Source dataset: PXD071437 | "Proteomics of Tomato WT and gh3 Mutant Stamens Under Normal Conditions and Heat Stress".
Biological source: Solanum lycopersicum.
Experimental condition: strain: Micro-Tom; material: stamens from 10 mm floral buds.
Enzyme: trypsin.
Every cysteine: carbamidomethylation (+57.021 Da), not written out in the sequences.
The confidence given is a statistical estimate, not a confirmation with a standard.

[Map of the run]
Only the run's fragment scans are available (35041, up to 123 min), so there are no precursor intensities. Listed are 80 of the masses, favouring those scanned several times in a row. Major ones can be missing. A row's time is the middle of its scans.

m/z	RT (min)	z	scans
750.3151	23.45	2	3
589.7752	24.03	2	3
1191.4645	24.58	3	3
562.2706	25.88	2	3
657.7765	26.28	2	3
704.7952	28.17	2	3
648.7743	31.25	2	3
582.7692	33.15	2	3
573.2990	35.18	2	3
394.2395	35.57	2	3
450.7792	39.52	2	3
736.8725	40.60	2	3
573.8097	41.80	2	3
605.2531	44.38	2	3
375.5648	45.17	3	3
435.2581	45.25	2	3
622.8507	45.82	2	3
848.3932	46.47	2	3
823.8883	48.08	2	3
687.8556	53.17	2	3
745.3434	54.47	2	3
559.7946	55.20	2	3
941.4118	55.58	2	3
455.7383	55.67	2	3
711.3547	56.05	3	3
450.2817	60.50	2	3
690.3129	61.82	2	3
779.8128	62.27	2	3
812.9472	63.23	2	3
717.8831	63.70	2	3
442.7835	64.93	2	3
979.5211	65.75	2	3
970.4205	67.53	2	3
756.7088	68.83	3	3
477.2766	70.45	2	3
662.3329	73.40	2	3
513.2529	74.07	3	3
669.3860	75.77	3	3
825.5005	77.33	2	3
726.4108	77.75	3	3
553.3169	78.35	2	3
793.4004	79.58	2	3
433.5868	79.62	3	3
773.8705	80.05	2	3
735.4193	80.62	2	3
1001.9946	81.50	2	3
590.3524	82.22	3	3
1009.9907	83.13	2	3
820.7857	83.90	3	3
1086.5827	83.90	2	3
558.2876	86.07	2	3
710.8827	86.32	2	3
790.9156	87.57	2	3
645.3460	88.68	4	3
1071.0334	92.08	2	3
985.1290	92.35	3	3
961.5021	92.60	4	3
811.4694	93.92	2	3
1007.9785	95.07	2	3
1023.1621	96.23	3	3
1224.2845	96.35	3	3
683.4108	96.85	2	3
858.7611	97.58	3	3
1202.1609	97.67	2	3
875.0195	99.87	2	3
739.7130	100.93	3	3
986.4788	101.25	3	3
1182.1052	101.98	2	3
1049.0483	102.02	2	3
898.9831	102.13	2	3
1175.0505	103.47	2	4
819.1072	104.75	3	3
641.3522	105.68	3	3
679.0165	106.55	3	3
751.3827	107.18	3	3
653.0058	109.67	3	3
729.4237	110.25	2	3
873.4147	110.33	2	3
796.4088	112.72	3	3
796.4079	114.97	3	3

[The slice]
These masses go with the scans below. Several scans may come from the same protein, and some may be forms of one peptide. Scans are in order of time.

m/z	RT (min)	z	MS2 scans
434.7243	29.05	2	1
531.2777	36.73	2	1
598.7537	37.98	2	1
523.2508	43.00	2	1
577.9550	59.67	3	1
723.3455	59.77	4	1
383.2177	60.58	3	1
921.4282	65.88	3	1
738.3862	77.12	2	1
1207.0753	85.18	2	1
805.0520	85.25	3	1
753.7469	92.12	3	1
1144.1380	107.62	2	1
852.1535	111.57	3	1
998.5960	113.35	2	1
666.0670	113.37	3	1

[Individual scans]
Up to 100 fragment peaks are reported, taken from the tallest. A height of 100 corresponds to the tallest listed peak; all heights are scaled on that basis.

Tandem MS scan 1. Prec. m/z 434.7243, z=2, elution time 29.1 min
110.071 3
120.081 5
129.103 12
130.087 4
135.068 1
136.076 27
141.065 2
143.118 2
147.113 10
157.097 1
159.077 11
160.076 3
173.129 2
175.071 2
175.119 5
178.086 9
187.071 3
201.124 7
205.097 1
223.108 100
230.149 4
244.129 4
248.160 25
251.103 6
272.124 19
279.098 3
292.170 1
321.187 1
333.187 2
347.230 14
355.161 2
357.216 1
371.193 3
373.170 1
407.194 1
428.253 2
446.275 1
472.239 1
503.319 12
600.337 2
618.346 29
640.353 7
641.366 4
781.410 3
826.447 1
Interpreted peaks:
  129.103 y1-H2O+
  130.087 y1-NH3+
  136.076 immonium Y
  147.113 y1+
  157.097 internal GV
  173.129 internal VT-CO
  201.124 internal VT
  223.108 a2+
  230.149 y2-H2O+
  248.160 y2+
  251.103 b2+
  272.124 internal DGV
  279.098 internal YD
  347.230 y3+
  357.216 internal GVVT
  371.193 internal DGVV
  503.319 y5+
  600.337 y6-H2O+
  618.346 y6+
  781.410 y7+
Peptide: SYDGVVTK (very strong, 99%)
Source protein: Aminomethyltransferase (LOC101249137, A0A3Q7F579)

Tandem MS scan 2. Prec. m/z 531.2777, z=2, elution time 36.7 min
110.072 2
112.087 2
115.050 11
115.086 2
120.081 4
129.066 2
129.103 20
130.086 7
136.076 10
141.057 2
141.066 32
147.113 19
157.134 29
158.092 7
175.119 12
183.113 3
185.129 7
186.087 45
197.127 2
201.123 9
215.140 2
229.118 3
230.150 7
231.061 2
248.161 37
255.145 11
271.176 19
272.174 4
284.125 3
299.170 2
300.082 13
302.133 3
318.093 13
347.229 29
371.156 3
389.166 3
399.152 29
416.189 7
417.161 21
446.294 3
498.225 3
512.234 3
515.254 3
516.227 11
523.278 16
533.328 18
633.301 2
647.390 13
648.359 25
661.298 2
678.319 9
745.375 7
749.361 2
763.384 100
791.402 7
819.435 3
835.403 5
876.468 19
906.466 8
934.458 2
Interpreted peaks:
  115.050 b2+
  129.066 internal GA
  129.103 y1-H2O+
  130.086 y1-NH3+
  147.113 y1+
  157.134 internal AI-CO
  158.092 a3+
  183.113 internal VT-H2O
  185.129 internal AI
  186.087 b3+
  201.123 internal VT
  229.118 internal ID
  230.150 y2-H2O+
  231.061 internal DD
  248.161 y2+
  271.176 a4+
  284.125 internal DSV-H2O
  299.170 b4+
  300.082 internal DDS-H2O
  302.133 internal DSV
  318.093 internal DDS
  347.229 y3+
  417.161 internal DDSV
  446.294 y4+
  533.328 y5+
  648.359 y6+
  745.375 y7-H2O+
  763.384 y7+
  876.468 y8+
Peptide: GGAIDDSVVTK (very strong, 99%)
Source protein: Aminomethyltransferase (LOC101249137, A0A3Q7F579)

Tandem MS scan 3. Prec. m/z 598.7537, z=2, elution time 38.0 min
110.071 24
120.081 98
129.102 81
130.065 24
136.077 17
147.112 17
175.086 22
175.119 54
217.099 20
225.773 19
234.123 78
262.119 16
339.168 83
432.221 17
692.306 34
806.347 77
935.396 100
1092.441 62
Interpreted peaks:
  120.081 immonium F
  175.119 y1+
  234.123 a2+
  262.119 b2+
  432.221 y3+
  692.306 y5+
  806.347 y6+
  935.396 y7+
Peptide: NFENMEQER (very strong, 99%)
Source protein: Band 7 domain-containing protein (A0A3Q7GEL2)

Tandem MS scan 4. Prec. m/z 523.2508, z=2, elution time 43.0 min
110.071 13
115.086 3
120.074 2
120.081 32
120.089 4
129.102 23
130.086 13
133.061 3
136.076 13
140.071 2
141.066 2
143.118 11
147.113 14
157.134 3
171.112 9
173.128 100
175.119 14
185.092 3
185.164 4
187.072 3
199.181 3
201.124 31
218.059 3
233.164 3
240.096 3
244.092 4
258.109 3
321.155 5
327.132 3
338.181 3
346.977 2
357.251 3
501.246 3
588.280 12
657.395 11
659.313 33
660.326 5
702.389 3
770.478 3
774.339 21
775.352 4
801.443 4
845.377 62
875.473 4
Interpreted peaks:
  136.076 immonium Y
  173.128 a2+
  175.119 y1+
  187.072 internal AD
  201.124 b2+
  258.109 internal ADA
  321.155 y2-NH3+
  327.132 internal YY
  338.181 y2+
  501.246 y3+
  588.280 y4+
  659.313 y5+
  774.339 y6+
  845.377 y7+
Peptide: SLADASYYR (very strong, 99%)
Source protein: Band 7 domain-containing protein (A0A3Q7GEL2)

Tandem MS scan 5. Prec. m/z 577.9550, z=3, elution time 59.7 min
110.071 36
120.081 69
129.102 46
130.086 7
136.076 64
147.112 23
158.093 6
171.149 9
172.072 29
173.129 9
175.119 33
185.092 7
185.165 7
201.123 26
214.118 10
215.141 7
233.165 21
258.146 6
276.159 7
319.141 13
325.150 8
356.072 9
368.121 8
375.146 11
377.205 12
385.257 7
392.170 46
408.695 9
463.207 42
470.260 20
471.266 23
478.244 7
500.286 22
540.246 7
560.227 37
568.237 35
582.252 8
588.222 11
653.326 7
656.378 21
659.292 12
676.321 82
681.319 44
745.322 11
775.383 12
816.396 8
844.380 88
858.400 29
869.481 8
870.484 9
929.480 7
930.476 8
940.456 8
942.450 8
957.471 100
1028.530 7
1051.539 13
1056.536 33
Interpreted peaks:
  110.071 immonium H
  136.076 immonium Y
  158.093 y1-NH3+
  173.129 a2+
  175.119 y1+
  201.123 b2+
  214.118 internal VN
  368.121 internal DDH
  375.146 y3-NH3+
  392.170 y3+
  463.207 y4+
  560.227 y5-NH3+
  568.237 b5+
  653.326 a6+
  659.292 y6-NH3+
  676.321 y6+
  681.319 b6+
  775.383 y7+
  844.380 b7+
  957.471 b8+
  1051.539 y9+
  1056.536 b9+
Peptide: VTDDHIYLVVNAGCR (very strong, 99%)
Source protein: Aminomethyltransferase (LOC101249137, A0A3Q7F579)

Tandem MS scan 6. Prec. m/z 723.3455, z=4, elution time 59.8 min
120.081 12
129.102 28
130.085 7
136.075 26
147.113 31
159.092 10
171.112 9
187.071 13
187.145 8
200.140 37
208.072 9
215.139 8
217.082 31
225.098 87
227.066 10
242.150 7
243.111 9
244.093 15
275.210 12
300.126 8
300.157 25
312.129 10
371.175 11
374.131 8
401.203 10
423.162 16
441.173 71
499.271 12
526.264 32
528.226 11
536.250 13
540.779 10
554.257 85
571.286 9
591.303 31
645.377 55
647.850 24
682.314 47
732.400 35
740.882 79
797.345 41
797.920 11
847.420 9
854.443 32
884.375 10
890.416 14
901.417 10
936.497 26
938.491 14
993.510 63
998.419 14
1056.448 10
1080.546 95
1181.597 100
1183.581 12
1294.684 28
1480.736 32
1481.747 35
Interpreted peaks:
  120.081 immonium F
  129.102 y1-H2O+
  130.085 y1-NH3+
  147.113 y1+
  171.112 internal IG
  187.071 internal GE
  187.145 internal IT-CO
  215.139 internal IT
  217.082 internal SE
  225.098 b2+
  242.150 internal IQ
  243.111 internal QN
  244.093 internal QD
  275.210 y2+
  300.157 internal IGE
  312.129 b3+
  371.175 internal PCL
  374.131 internal DSNG
  401.203 internal GEIT
  423.162 b4-H2O+
  441.173 b4+
  499.271 internal PCLK
  526.264 a5+
  528.226 b10++
  536.250 b5-H2O+
  540.779 y10++
  554.257 b5+
  591.303 y11++
  645.377 y5+
  647.850 y12++
  682.314 b6+
  732.400 y6+
  740.882 y14++
  797.345 b7+
  854.443 y16++
  884.375 b8+
  936.497 y8+
  993.510 y9+
  998.419 b9+
  1080.546 y10+
  1181.597 y11+
  1294.684 y12+
  1480.736 y14+
  1481.747 y14+ isotope
Peptide: SHSEIQDSNGQNIGEITSGGFSPCLKK (very strong, 99%)
Source protein: Aminomethyltransferase (LOC101249137, A0A3Q7F579)

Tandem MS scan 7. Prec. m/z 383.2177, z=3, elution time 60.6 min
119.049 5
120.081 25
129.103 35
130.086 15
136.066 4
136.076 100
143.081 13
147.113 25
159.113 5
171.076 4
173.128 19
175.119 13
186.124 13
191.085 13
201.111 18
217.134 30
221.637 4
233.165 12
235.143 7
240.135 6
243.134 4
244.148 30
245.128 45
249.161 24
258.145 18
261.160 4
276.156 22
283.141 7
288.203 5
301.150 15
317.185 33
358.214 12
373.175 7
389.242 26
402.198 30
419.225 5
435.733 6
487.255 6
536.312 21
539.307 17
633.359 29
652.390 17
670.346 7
Interpreted peaks:
  120.081 immonium F
  129.103 y1-H2O+
  130.086 y1-NH3+
  147.113 y1+
  186.124 b2+
  258.145 b5++
  276.156 y2+
  283.141 b3-H2O+
  301.150 b3+
  317.185 y5++
  358.214 internal IPF
  389.242 y3+
  402.198 b4+
  487.255 internal PFLE
  536.312 y4+
  633.359 y5+
Peptide: GKDTIPFLEK (very strong, 99%)
Source protein: Aminomethyltransferase (LOC101249137, A0A3Q7F579)

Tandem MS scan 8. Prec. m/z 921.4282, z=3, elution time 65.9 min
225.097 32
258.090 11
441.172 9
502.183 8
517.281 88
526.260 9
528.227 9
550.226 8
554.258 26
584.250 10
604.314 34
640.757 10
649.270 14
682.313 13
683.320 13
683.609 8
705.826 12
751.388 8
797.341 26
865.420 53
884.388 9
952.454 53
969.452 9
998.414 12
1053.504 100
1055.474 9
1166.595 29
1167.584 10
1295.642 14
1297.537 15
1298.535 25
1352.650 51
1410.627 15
Relative to scan 6, this peptide measures about 128.09 Da lighter. The peaks in common include scan 6's b2+, b4+, b5+, b6+, b7+, b8+, b9+ and b10++. Moved by the same mass: that scan's y5+ to 517.281 (y4+ here), y6+ to 604.314 (y5+ here), y9+ to 865.420 (y8+ here), y10+ to 952.454 (y9+ here), y11+ to 1053.504 (y10+ here).
Interpreted peaks:
  225.097 b2+
  258.090 internal PC
  441.172 b4+
  517.281 y4+
  526.260 a5+
  528.227 b10++
  554.258 b5+
  604.314 y5+
  640.757 b12-NH3++
  649.270 b12++
  682.313 b6+
  705.826 b13++
  751.388 y6+
  797.341 b7+
  865.420 y8+
  884.388 b8+
  952.454 y9+
  998.414 b9+
  1053.504 y10+
  1166.595 y11+
  1295.642 y12+
  1297.537 b12+
  1352.650 y13+
  1410.627 b13+
Peptide: SHSEIQDSNGQNIGEITSGGFSPCLK (very strong, 99%)
Source protein: Aminomethyltransferase (LOC101249137, A0A3Q7F579)

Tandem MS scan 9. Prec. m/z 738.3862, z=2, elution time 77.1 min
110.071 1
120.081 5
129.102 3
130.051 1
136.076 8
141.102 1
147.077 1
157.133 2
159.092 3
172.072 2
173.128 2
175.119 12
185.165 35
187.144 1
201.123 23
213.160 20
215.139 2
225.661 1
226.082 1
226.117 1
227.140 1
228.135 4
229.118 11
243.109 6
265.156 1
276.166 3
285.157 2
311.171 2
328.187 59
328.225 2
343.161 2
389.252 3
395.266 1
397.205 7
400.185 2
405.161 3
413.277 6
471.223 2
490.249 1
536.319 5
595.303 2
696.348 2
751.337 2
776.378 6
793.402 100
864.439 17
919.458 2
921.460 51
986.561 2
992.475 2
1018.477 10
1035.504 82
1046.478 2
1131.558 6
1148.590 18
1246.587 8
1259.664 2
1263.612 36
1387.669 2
Interpreted peaks:
  120.081 immonium F
  172.072 internal NG
  175.119 y1+
  185.165 a2+
  187.144 internal LT-CO
  201.123 internal LD-CO
  213.160 b2+
  215.139 internal LT
  226.117 internal GAP
  228.135 internal IN
  229.118 internal LD
  243.109 internal NGA
  276.166 y2+
  285.157 internal ING
  328.187 b3+
  343.161 internal DIN
  389.252 y3+
  397.205 y6++
  400.185 internal DING
  405.161 internal PCF
  536.319 y4+
  595.303 b6-NH3+
  696.348 y5+
  776.378 y6-NH3+
  793.402 y6+
  864.439 y7+
  921.460 y8+
  1018.477 y9-NH3+
  1035.504 y9+
  1131.558 y10-NH3+
  1148.590 y10+
  1246.587 y11-NH3+
  1263.612 y11+
Peptide: VLDINGAPCFLTR (very strong, 99%)
Source protein: Aminomethyltransferase (LOC101249137, A0A3Q7F579)

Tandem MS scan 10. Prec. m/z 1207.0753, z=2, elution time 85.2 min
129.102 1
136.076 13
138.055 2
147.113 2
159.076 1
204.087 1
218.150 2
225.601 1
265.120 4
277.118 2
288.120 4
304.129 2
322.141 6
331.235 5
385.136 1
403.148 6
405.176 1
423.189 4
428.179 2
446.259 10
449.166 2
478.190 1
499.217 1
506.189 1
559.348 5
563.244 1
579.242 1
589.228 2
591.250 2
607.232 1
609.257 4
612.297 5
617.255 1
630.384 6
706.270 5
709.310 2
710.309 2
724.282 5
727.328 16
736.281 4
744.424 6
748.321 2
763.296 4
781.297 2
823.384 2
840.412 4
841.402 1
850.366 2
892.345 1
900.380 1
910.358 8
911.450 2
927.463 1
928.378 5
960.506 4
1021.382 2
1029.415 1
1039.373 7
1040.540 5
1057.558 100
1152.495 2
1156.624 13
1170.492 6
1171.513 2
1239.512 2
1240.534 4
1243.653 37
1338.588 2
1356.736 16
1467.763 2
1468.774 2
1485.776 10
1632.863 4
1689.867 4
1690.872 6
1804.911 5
Interpreted peaks:
  129.102 y1-H2O+
  136.076 immonium Y
  147.113 y1+
  159.076 b2+
  218.150 y2+
  265.120 internal YT
  277.118 internal FE
  288.120 internal TGE
  304.129 b3-H2O+
  322.141 b3+
  331.235 y3+
  403.148 internal TGED
  405.176 b4-H2O+
  423.189 b4+
  428.179 internal PSEN
  446.259 y4+
  449.166 internal EDGF
  499.217 internal PSENA
  559.348 y5+
  591.250 b6-H2O+
  609.257 b6+
  612.297 internal PSENAL
  630.384 y6+
  706.270 b7-H2O+
  724.282 b7+
  744.424 y7+
  763.296 b8-H2O+
  781.297 b8+
  900.380 a9+
  910.358 b9-H2O+
  928.378 b9+
  960.506 y9+
  1040.540 y10-NH3+
  1057.558 y10+
  1152.495 b11-H2O+
  1156.624 y11+
  1170.492 b11+
  1239.512 b12-H2O+
  1243.653 y12+
  1338.588 b13-H2O+
  1356.736 y13+
  1467.763 y14-H2O+
  1468.774 y14-NH3+
  1485.776 y14+
  1632.863 y15+
  1689.867 y16+
  1690.872 y16+ isotope
  1804.911 y17+
Peptide: TGYTGEDGFEISVPSENALDLAK (very strong, 99%)
Source protein: Aminomethyltransferase (LOC101249137, A0A3Q7F579)

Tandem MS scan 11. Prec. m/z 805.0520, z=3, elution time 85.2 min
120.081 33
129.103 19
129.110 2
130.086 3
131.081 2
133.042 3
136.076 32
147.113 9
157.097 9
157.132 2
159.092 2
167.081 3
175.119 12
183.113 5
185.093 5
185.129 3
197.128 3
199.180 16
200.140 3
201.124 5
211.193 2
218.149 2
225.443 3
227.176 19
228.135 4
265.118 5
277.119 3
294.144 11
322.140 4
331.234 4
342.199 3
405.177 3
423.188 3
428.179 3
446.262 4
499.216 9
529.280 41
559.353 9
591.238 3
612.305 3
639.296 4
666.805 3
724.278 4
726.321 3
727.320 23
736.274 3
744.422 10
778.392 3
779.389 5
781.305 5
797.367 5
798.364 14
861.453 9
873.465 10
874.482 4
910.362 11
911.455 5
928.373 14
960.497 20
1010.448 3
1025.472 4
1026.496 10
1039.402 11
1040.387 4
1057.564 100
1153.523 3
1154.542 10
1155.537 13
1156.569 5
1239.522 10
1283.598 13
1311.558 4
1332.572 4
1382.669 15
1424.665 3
The same neutral mass as scan 10, in a different charge state and at about the same time. Shared peaks include that scan's y1+, y2+, y3+, y4+, y5+, y7+, y9+ and y10+.
Interpreted peaks:
  120.081 immonium F
  129.103 y1-H2O+
  130.086 y1-NH3+
  131.081 a2+
  136.076 immonium Y
  147.113 y1+
  157.097 internal PS-CO
  157.132 internal AL-CO
  167.081 internal PS-H2O
  185.093 internal PS
  185.129 internal AL
  197.128 internal VP
  200.140 y2-H2O+
  201.124 y2-NH3+
  218.149 y2+
  265.118 internal YT
  277.119 internal FE
  294.144 a3+
  322.140 b3+
  331.234 y3+
  405.177 b4-H2O+
  423.188 b4+
  428.179 internal PSEN
  446.262 y4+
  499.216 internal PSENA
  529.280 y10++
  559.353 y5+
  591.238 b6-H2O+
  724.278 b7+
  744.422 y7+
  781.305 b8+
  873.465 y8+
  910.362 b9-H2O+
  928.373 b9+
  960.497 y9+
  1039.402 b10-H2O+
  1057.564 y10+
  1156.569 y22++
  1239.522 b12-H2O+
Peptide: TGYTGEDGFEISVPSENALDLAK (very strong, 99%)
Source protein: Aminomethyltransferase (LOC101249137, A0A3Q7F579)

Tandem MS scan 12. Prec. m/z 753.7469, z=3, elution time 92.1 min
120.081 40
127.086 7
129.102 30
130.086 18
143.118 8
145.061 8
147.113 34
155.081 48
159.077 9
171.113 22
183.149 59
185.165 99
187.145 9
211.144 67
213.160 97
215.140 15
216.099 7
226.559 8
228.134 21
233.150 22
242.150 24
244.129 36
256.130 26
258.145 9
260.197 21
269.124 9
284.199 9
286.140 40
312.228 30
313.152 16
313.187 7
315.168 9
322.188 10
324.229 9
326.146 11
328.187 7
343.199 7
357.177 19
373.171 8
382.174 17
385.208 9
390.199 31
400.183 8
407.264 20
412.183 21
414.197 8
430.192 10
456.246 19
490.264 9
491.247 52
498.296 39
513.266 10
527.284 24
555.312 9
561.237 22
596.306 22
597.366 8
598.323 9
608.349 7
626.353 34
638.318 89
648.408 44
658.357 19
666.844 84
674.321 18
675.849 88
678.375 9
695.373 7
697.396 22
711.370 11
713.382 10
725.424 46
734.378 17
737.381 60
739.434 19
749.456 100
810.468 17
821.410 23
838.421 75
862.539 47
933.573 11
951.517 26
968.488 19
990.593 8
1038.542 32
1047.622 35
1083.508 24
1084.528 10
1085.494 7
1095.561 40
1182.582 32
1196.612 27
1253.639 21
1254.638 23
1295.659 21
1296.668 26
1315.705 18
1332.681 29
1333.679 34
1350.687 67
Interpreted peaks:
  120.081 immonium F
  127.086 internal PG-CO
  129.102 y1-H2O+
  130.086 y1-NH3+
  143.118 internal VA-CO
  147.113 y1+
  155.081 internal PG
  159.077 internal GT
  171.113 internal VA
  185.165 a2+
  187.145 internal LT-CO
  213.160 b2+
  215.140 internal LT
  216.099 internal TN
  228.134 internal VAG
  242.150 internal AGL
  256.130 internal PGT
  258.145 y2-H2O+
  286.140 internal VAD
  312.228 b3+
  313.152 internal PGTG
  313.187 internal AGLA
  357.177 internal ADVA
  373.171 y3-NH3+
  385.208 internal VVAD
  390.199 y3+
  400.183 internal PGTGS
  491.247 y4+
  498.296 b5+
  513.266 internal PGTGSL
  597.366 b6+
  638.318 y5+
  666.844 y13-H2O++
  675.849 y13++
  711.370 y14++
  725.424 b8+
  737.381 y6+
  821.410 y7-NH3+
  838.421 y7+
  951.517 y8+
  1038.542 y9+
  1095.561 y10+
  1196.612 y11+
  1253.639 y12+
  1254.638 y12+ isotope
  1332.681 y13-H2O+
  1333.679 y13-NH3+
  1350.687 y13+
Peptide: LVVADVAGLAPGTGSLTVFTNEK (very strong, 99%)
Source protein: Aminomethyltransferase (LOC101249137, A0A3Q7F579)
Apparently also in the isolation window: SGVADMINTGPGNGGAITGALFLK (3+), giving b2+ 145.061, b3+ 244.129, y2+ 260.197, b4+ 315.168, y3+ 407.264, b5+ 430.192, b6+ 561.237, y6+ 648.408, b7+ 674.321, y7+ 749.456, y8+ 862.539, y9+ 933.573, y10+ 990.593, y11+ 1047.622

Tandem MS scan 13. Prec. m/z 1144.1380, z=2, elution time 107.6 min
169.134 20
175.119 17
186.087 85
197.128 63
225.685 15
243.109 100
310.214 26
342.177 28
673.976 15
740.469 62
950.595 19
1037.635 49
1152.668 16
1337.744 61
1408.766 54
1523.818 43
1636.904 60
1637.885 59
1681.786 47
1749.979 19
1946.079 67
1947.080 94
Interpreted peaks:
  169.134 internal VP-CO
  175.119 y1+
  186.087 b2+
  197.128 internal VP
  243.109 b3+
  310.214 internal PVI
  342.177 b4+
  740.469 y6+
  950.595 y8+
  1037.635 y9+
  1152.668 y10+
  1337.744 y13+
  1523.818 y15+
  1636.904 y16+
  1749.979 y17+
  1946.079 y19+
  1947.080 y19+ isotope
Peptide: NAGVPVILDAGGADSPIPLELLR (very strong, 99%)
Source protein: Ribokinase (LOC101251203, A0A3Q7HE79)

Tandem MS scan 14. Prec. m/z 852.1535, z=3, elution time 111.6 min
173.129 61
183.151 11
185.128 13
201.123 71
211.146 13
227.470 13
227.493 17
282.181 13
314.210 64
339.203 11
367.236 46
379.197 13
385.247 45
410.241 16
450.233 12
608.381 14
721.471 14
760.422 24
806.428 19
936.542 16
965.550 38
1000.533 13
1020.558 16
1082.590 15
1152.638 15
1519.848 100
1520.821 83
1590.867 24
Interpreted peaks:
  173.129 a2+
  183.151 internal PL-CO
  185.128 internal LA
  201.123 b2+
  211.146 internal PL
  282.181 internal PLA
  314.210 b3+
  339.203 internal GPLA
  367.236 b4-H2O+
  385.247 b4+
  608.381 b6-H2O+
  760.422 y13++
  806.428 y7+
  936.542 y17++
  1020.558 y19-NH3++
  1082.590 y9+
  1152.638 b22-NH3++
  1519.848 y13+
  1590.867 y14+
Peptide: SLLALQGPLAAPVLQYLTKDDLSK (strong, 90%)
Source protein: Aminomethyltransferase (LOC101249137, A0A3Q7F579)

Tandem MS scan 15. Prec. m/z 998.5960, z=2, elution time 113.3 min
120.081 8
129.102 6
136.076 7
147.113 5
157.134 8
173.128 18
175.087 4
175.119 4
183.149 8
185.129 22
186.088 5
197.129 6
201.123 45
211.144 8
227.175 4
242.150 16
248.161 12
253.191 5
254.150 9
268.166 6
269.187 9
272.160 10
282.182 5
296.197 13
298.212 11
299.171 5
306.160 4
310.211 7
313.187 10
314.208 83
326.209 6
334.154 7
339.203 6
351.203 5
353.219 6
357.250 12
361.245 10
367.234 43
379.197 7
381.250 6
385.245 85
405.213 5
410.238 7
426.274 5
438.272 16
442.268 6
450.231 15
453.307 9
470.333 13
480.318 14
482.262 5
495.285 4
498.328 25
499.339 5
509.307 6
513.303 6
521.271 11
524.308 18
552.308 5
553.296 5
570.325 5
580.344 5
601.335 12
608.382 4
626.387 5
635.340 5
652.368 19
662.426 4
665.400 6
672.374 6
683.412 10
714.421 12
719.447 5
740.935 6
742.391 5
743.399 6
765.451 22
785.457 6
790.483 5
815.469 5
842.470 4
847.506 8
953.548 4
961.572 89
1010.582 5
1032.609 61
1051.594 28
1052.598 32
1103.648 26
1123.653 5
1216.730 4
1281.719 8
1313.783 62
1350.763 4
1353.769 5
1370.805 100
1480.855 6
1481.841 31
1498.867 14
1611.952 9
Against scan 14, the neutral mass is about 558.26 Da lighter. The peaks in common include scan 14's b2+, b3+ and b4+. Shifted by that mass: scan 14's y7+ to 248.161 (y2+ here), y13+ to 961.572 (y8+ here), y14+ to 1032.609 (y9+ here).
Interpreted peaks:
  129.102 y1-H2O+
  136.076 immonium Y
  147.113 y1+
  157.134 internal LA-CO
  173.128 a2+
  183.149 internal PL-CO
  185.129 internal LA
  186.088 internal QG
  197.129 internal PV
  201.123 b2+
  211.144 internal PL
  227.175 internal LL
  242.150 internal LQ
  248.161 y2+
  268.166 internal GPL
  282.182 internal PLA
  296.197 b3-H2O+
  298.212 internal LLA
  299.171 internal LQG
  310.211 internal PVL
  313.187 internal ALQ
  314.208 b3+
  339.203 internal GPLA
  353.219 internal PLAA
  357.250 a4+
  361.245 y3+
  367.234 b4-H2O+
  381.250 internal APVL
  385.245 b4+
  405.213 internal LQY
  426.274 internal LALQ
  438.272 internal PVLQ
  470.333 a5+
  480.318 b5-H2O+
  498.328 b5+
  524.308 y4+
  601.335 internal PVLQY
  608.382 b6-H2O+
  626.387 b6+
  635.340 y5-NH3+
  652.368 y5+
  665.400 b7-H2O+
  683.412 b7+
  714.421 internal PVLQYL
  740.935 y14-H2O++
  765.451 y6+
  961.572 y8+
  1032.609 y9+
  1103.648 y10+
  1216.730 y11+
  1313.783 y12+
  1353.769 y13-NH3+
  1370.805 y13+
  1480.855 y14-H2O+
  1481.841 y14-NH3+
  1498.867 y14+
  1611.952 y15+
Peptide: SLLALQGPLAAPVLQYLTK (very strong, 99%)
Source protein: Aminomethyltransferase (LOC101249137, A0A3Q7F579)

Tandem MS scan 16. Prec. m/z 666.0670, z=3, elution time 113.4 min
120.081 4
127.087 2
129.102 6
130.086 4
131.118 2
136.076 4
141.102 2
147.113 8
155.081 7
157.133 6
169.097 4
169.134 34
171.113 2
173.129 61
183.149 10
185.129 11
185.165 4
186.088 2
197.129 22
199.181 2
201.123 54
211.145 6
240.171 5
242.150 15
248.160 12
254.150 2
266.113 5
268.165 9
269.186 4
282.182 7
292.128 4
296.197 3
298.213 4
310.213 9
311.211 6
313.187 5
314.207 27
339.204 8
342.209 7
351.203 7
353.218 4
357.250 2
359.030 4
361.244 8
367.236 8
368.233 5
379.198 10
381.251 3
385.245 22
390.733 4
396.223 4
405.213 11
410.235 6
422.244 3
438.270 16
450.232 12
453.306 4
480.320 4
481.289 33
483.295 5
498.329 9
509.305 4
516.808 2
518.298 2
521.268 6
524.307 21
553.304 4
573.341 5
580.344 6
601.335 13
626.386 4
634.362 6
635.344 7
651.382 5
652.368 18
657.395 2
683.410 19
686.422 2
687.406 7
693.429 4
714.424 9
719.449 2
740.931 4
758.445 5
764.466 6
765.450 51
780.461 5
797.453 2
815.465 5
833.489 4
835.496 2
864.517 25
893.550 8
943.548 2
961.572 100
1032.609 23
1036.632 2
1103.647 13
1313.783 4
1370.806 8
Same neutral mass as scan 15, at another charge and at about the same time. Shared peaks include that scan's y4+, y5+, y6+, y8+, y9+, y10+, y12+ and y13+.
Interpreted peaks:
  127.087 internal GP-CO
  129.102 y1-H2O+
  130.086 y1-NH3+
  136.076 immonium Y
  141.102 internal AP-CO
  147.113 y1+
  155.081 internal GP
  157.133 internal LA-CO
  169.097 internal AP
  169.134 internal PV-CO
  173.129 a2+
  183.149 internal PL-CO
  185.129 internal LA
  186.088 internal QG
  197.129 internal PV
  201.123 b2+
  211.145 internal PL
  242.150 internal LQ
  248.160 y2+
  268.165 internal GPL
  282.182 internal PLA
  292.128 internal QY
  296.197 b3-H2O+
  298.213 internal LLA
  310.213 internal PVL
  313.187 internal ALQ
  314.207 b3+
  339.204 internal GPLA
  353.218 internal PLAA
  357.250 a4+
  361.244 y3+
  367.236 b4-H2O+
  381.251 internal APVL
  385.245 b4+
  396.223 internal LQGP
  405.213 internal LQY
  438.270 internal PVLQ
  480.320 b5-H2O+
  481.289 y8++
  498.329 b5+
  516.808 y9++
  518.298 internal LQYL
  524.307 y4+
  601.335 internal PVLQY
  626.386 b6+
  635.344 y5-NH3+
  652.368 y5+
  657.395 y12++
  683.410 b7+
  740.931 y14-H2O++
  765.450 y6+
  780.461 b8+
  833.489 y16-NH3++
  864.517 y7+
  893.550 b9+
  961.572 y8+
  1032.609 y9+
  1103.647 y10+
  1313.783 y12+
  1370.806 y13+
Peptide: SLLALQGPLAAPVLQYLTK (very strong, 99%)
Source protein: Aminomethyltransferase (LOC101249137, A0A3Q7F579)

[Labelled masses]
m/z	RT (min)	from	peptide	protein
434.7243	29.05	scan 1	SYDGVVTK	Aminomethyltransferase (A0A3Q7F579)
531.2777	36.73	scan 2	GGAIDDSVVTK	Aminomethyltransferase (A0A3Q7F579)
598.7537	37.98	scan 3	NFENMEQER	Band 7 domain-containing protein (A0A3Q7GEL2)
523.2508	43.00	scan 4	SLADASYYR	Band 7 domain-containing protein (A0A3Q7GEL2)
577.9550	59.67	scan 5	VTDDHIYLVVNAGCR	Aminomethyltransferase (A0A3Q7F579)
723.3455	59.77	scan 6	SHSEIQDSNGQNIGEITSGGFSPCLKK	Aminomethyltransferase (A0A3Q7F579)
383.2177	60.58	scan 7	GKDTIPFLEK	Aminomethyltransferase (A0A3Q7F579)
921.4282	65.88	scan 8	SHSEIQDSNGQNIGEITSGGFSPCLK	Aminomethyltransferase (A0A3Q7F579)
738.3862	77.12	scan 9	VLDINGAPCFLTR	Aminomethyltransferase (A0A3Q7F579)
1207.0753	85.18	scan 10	TGYTGEDGFEISVPSENALDLAK	Aminomethyltransferase (A0A3Q7F579)
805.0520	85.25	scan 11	TGYTGEDGFEISVPSENALDLAK	Aminomethyltransferase (A0A3Q7F579)
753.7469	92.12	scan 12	LVVADVAGLAPGTGSLTVFTNEK	Aminomethyltransferase (A0A3Q7F579)
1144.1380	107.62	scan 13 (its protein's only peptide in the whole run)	NAGVPVILDAGGADSPIPLELLR	Ribokinase (A0A3Q7HE79) (rests on one peptide)
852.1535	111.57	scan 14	SLLALQGPLAAPVLQYLTKDDLSK	Aminomethyltransferase (A0A3Q7F579)
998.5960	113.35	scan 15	SLLALQGPLAAPVLQYLTK	Aminomethyltransferase (A0A3Q7F579)
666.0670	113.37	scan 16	SLLALQGPLAAPVLQYLTK	Aminomethyltransferase (A0A3Q7F579)

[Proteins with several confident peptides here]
- Scans 1, 2, 5, 6, 7, 8, 9, 10, 11, 12, 14, 15 and 16: 11 peptides of Aminomethyltransferase (LOC101249137, A0A3Q7F579). These scans cover residues 93-151, 181-204, 212-247, 336-362 and 388-395 of its 406 residues.
- Scans 3 and 4: 2 peptides of Band 7 domain-containing protein (A0A3Q7GEL2). These scans cover residues 219-227 and 293-301 of its 365 residues.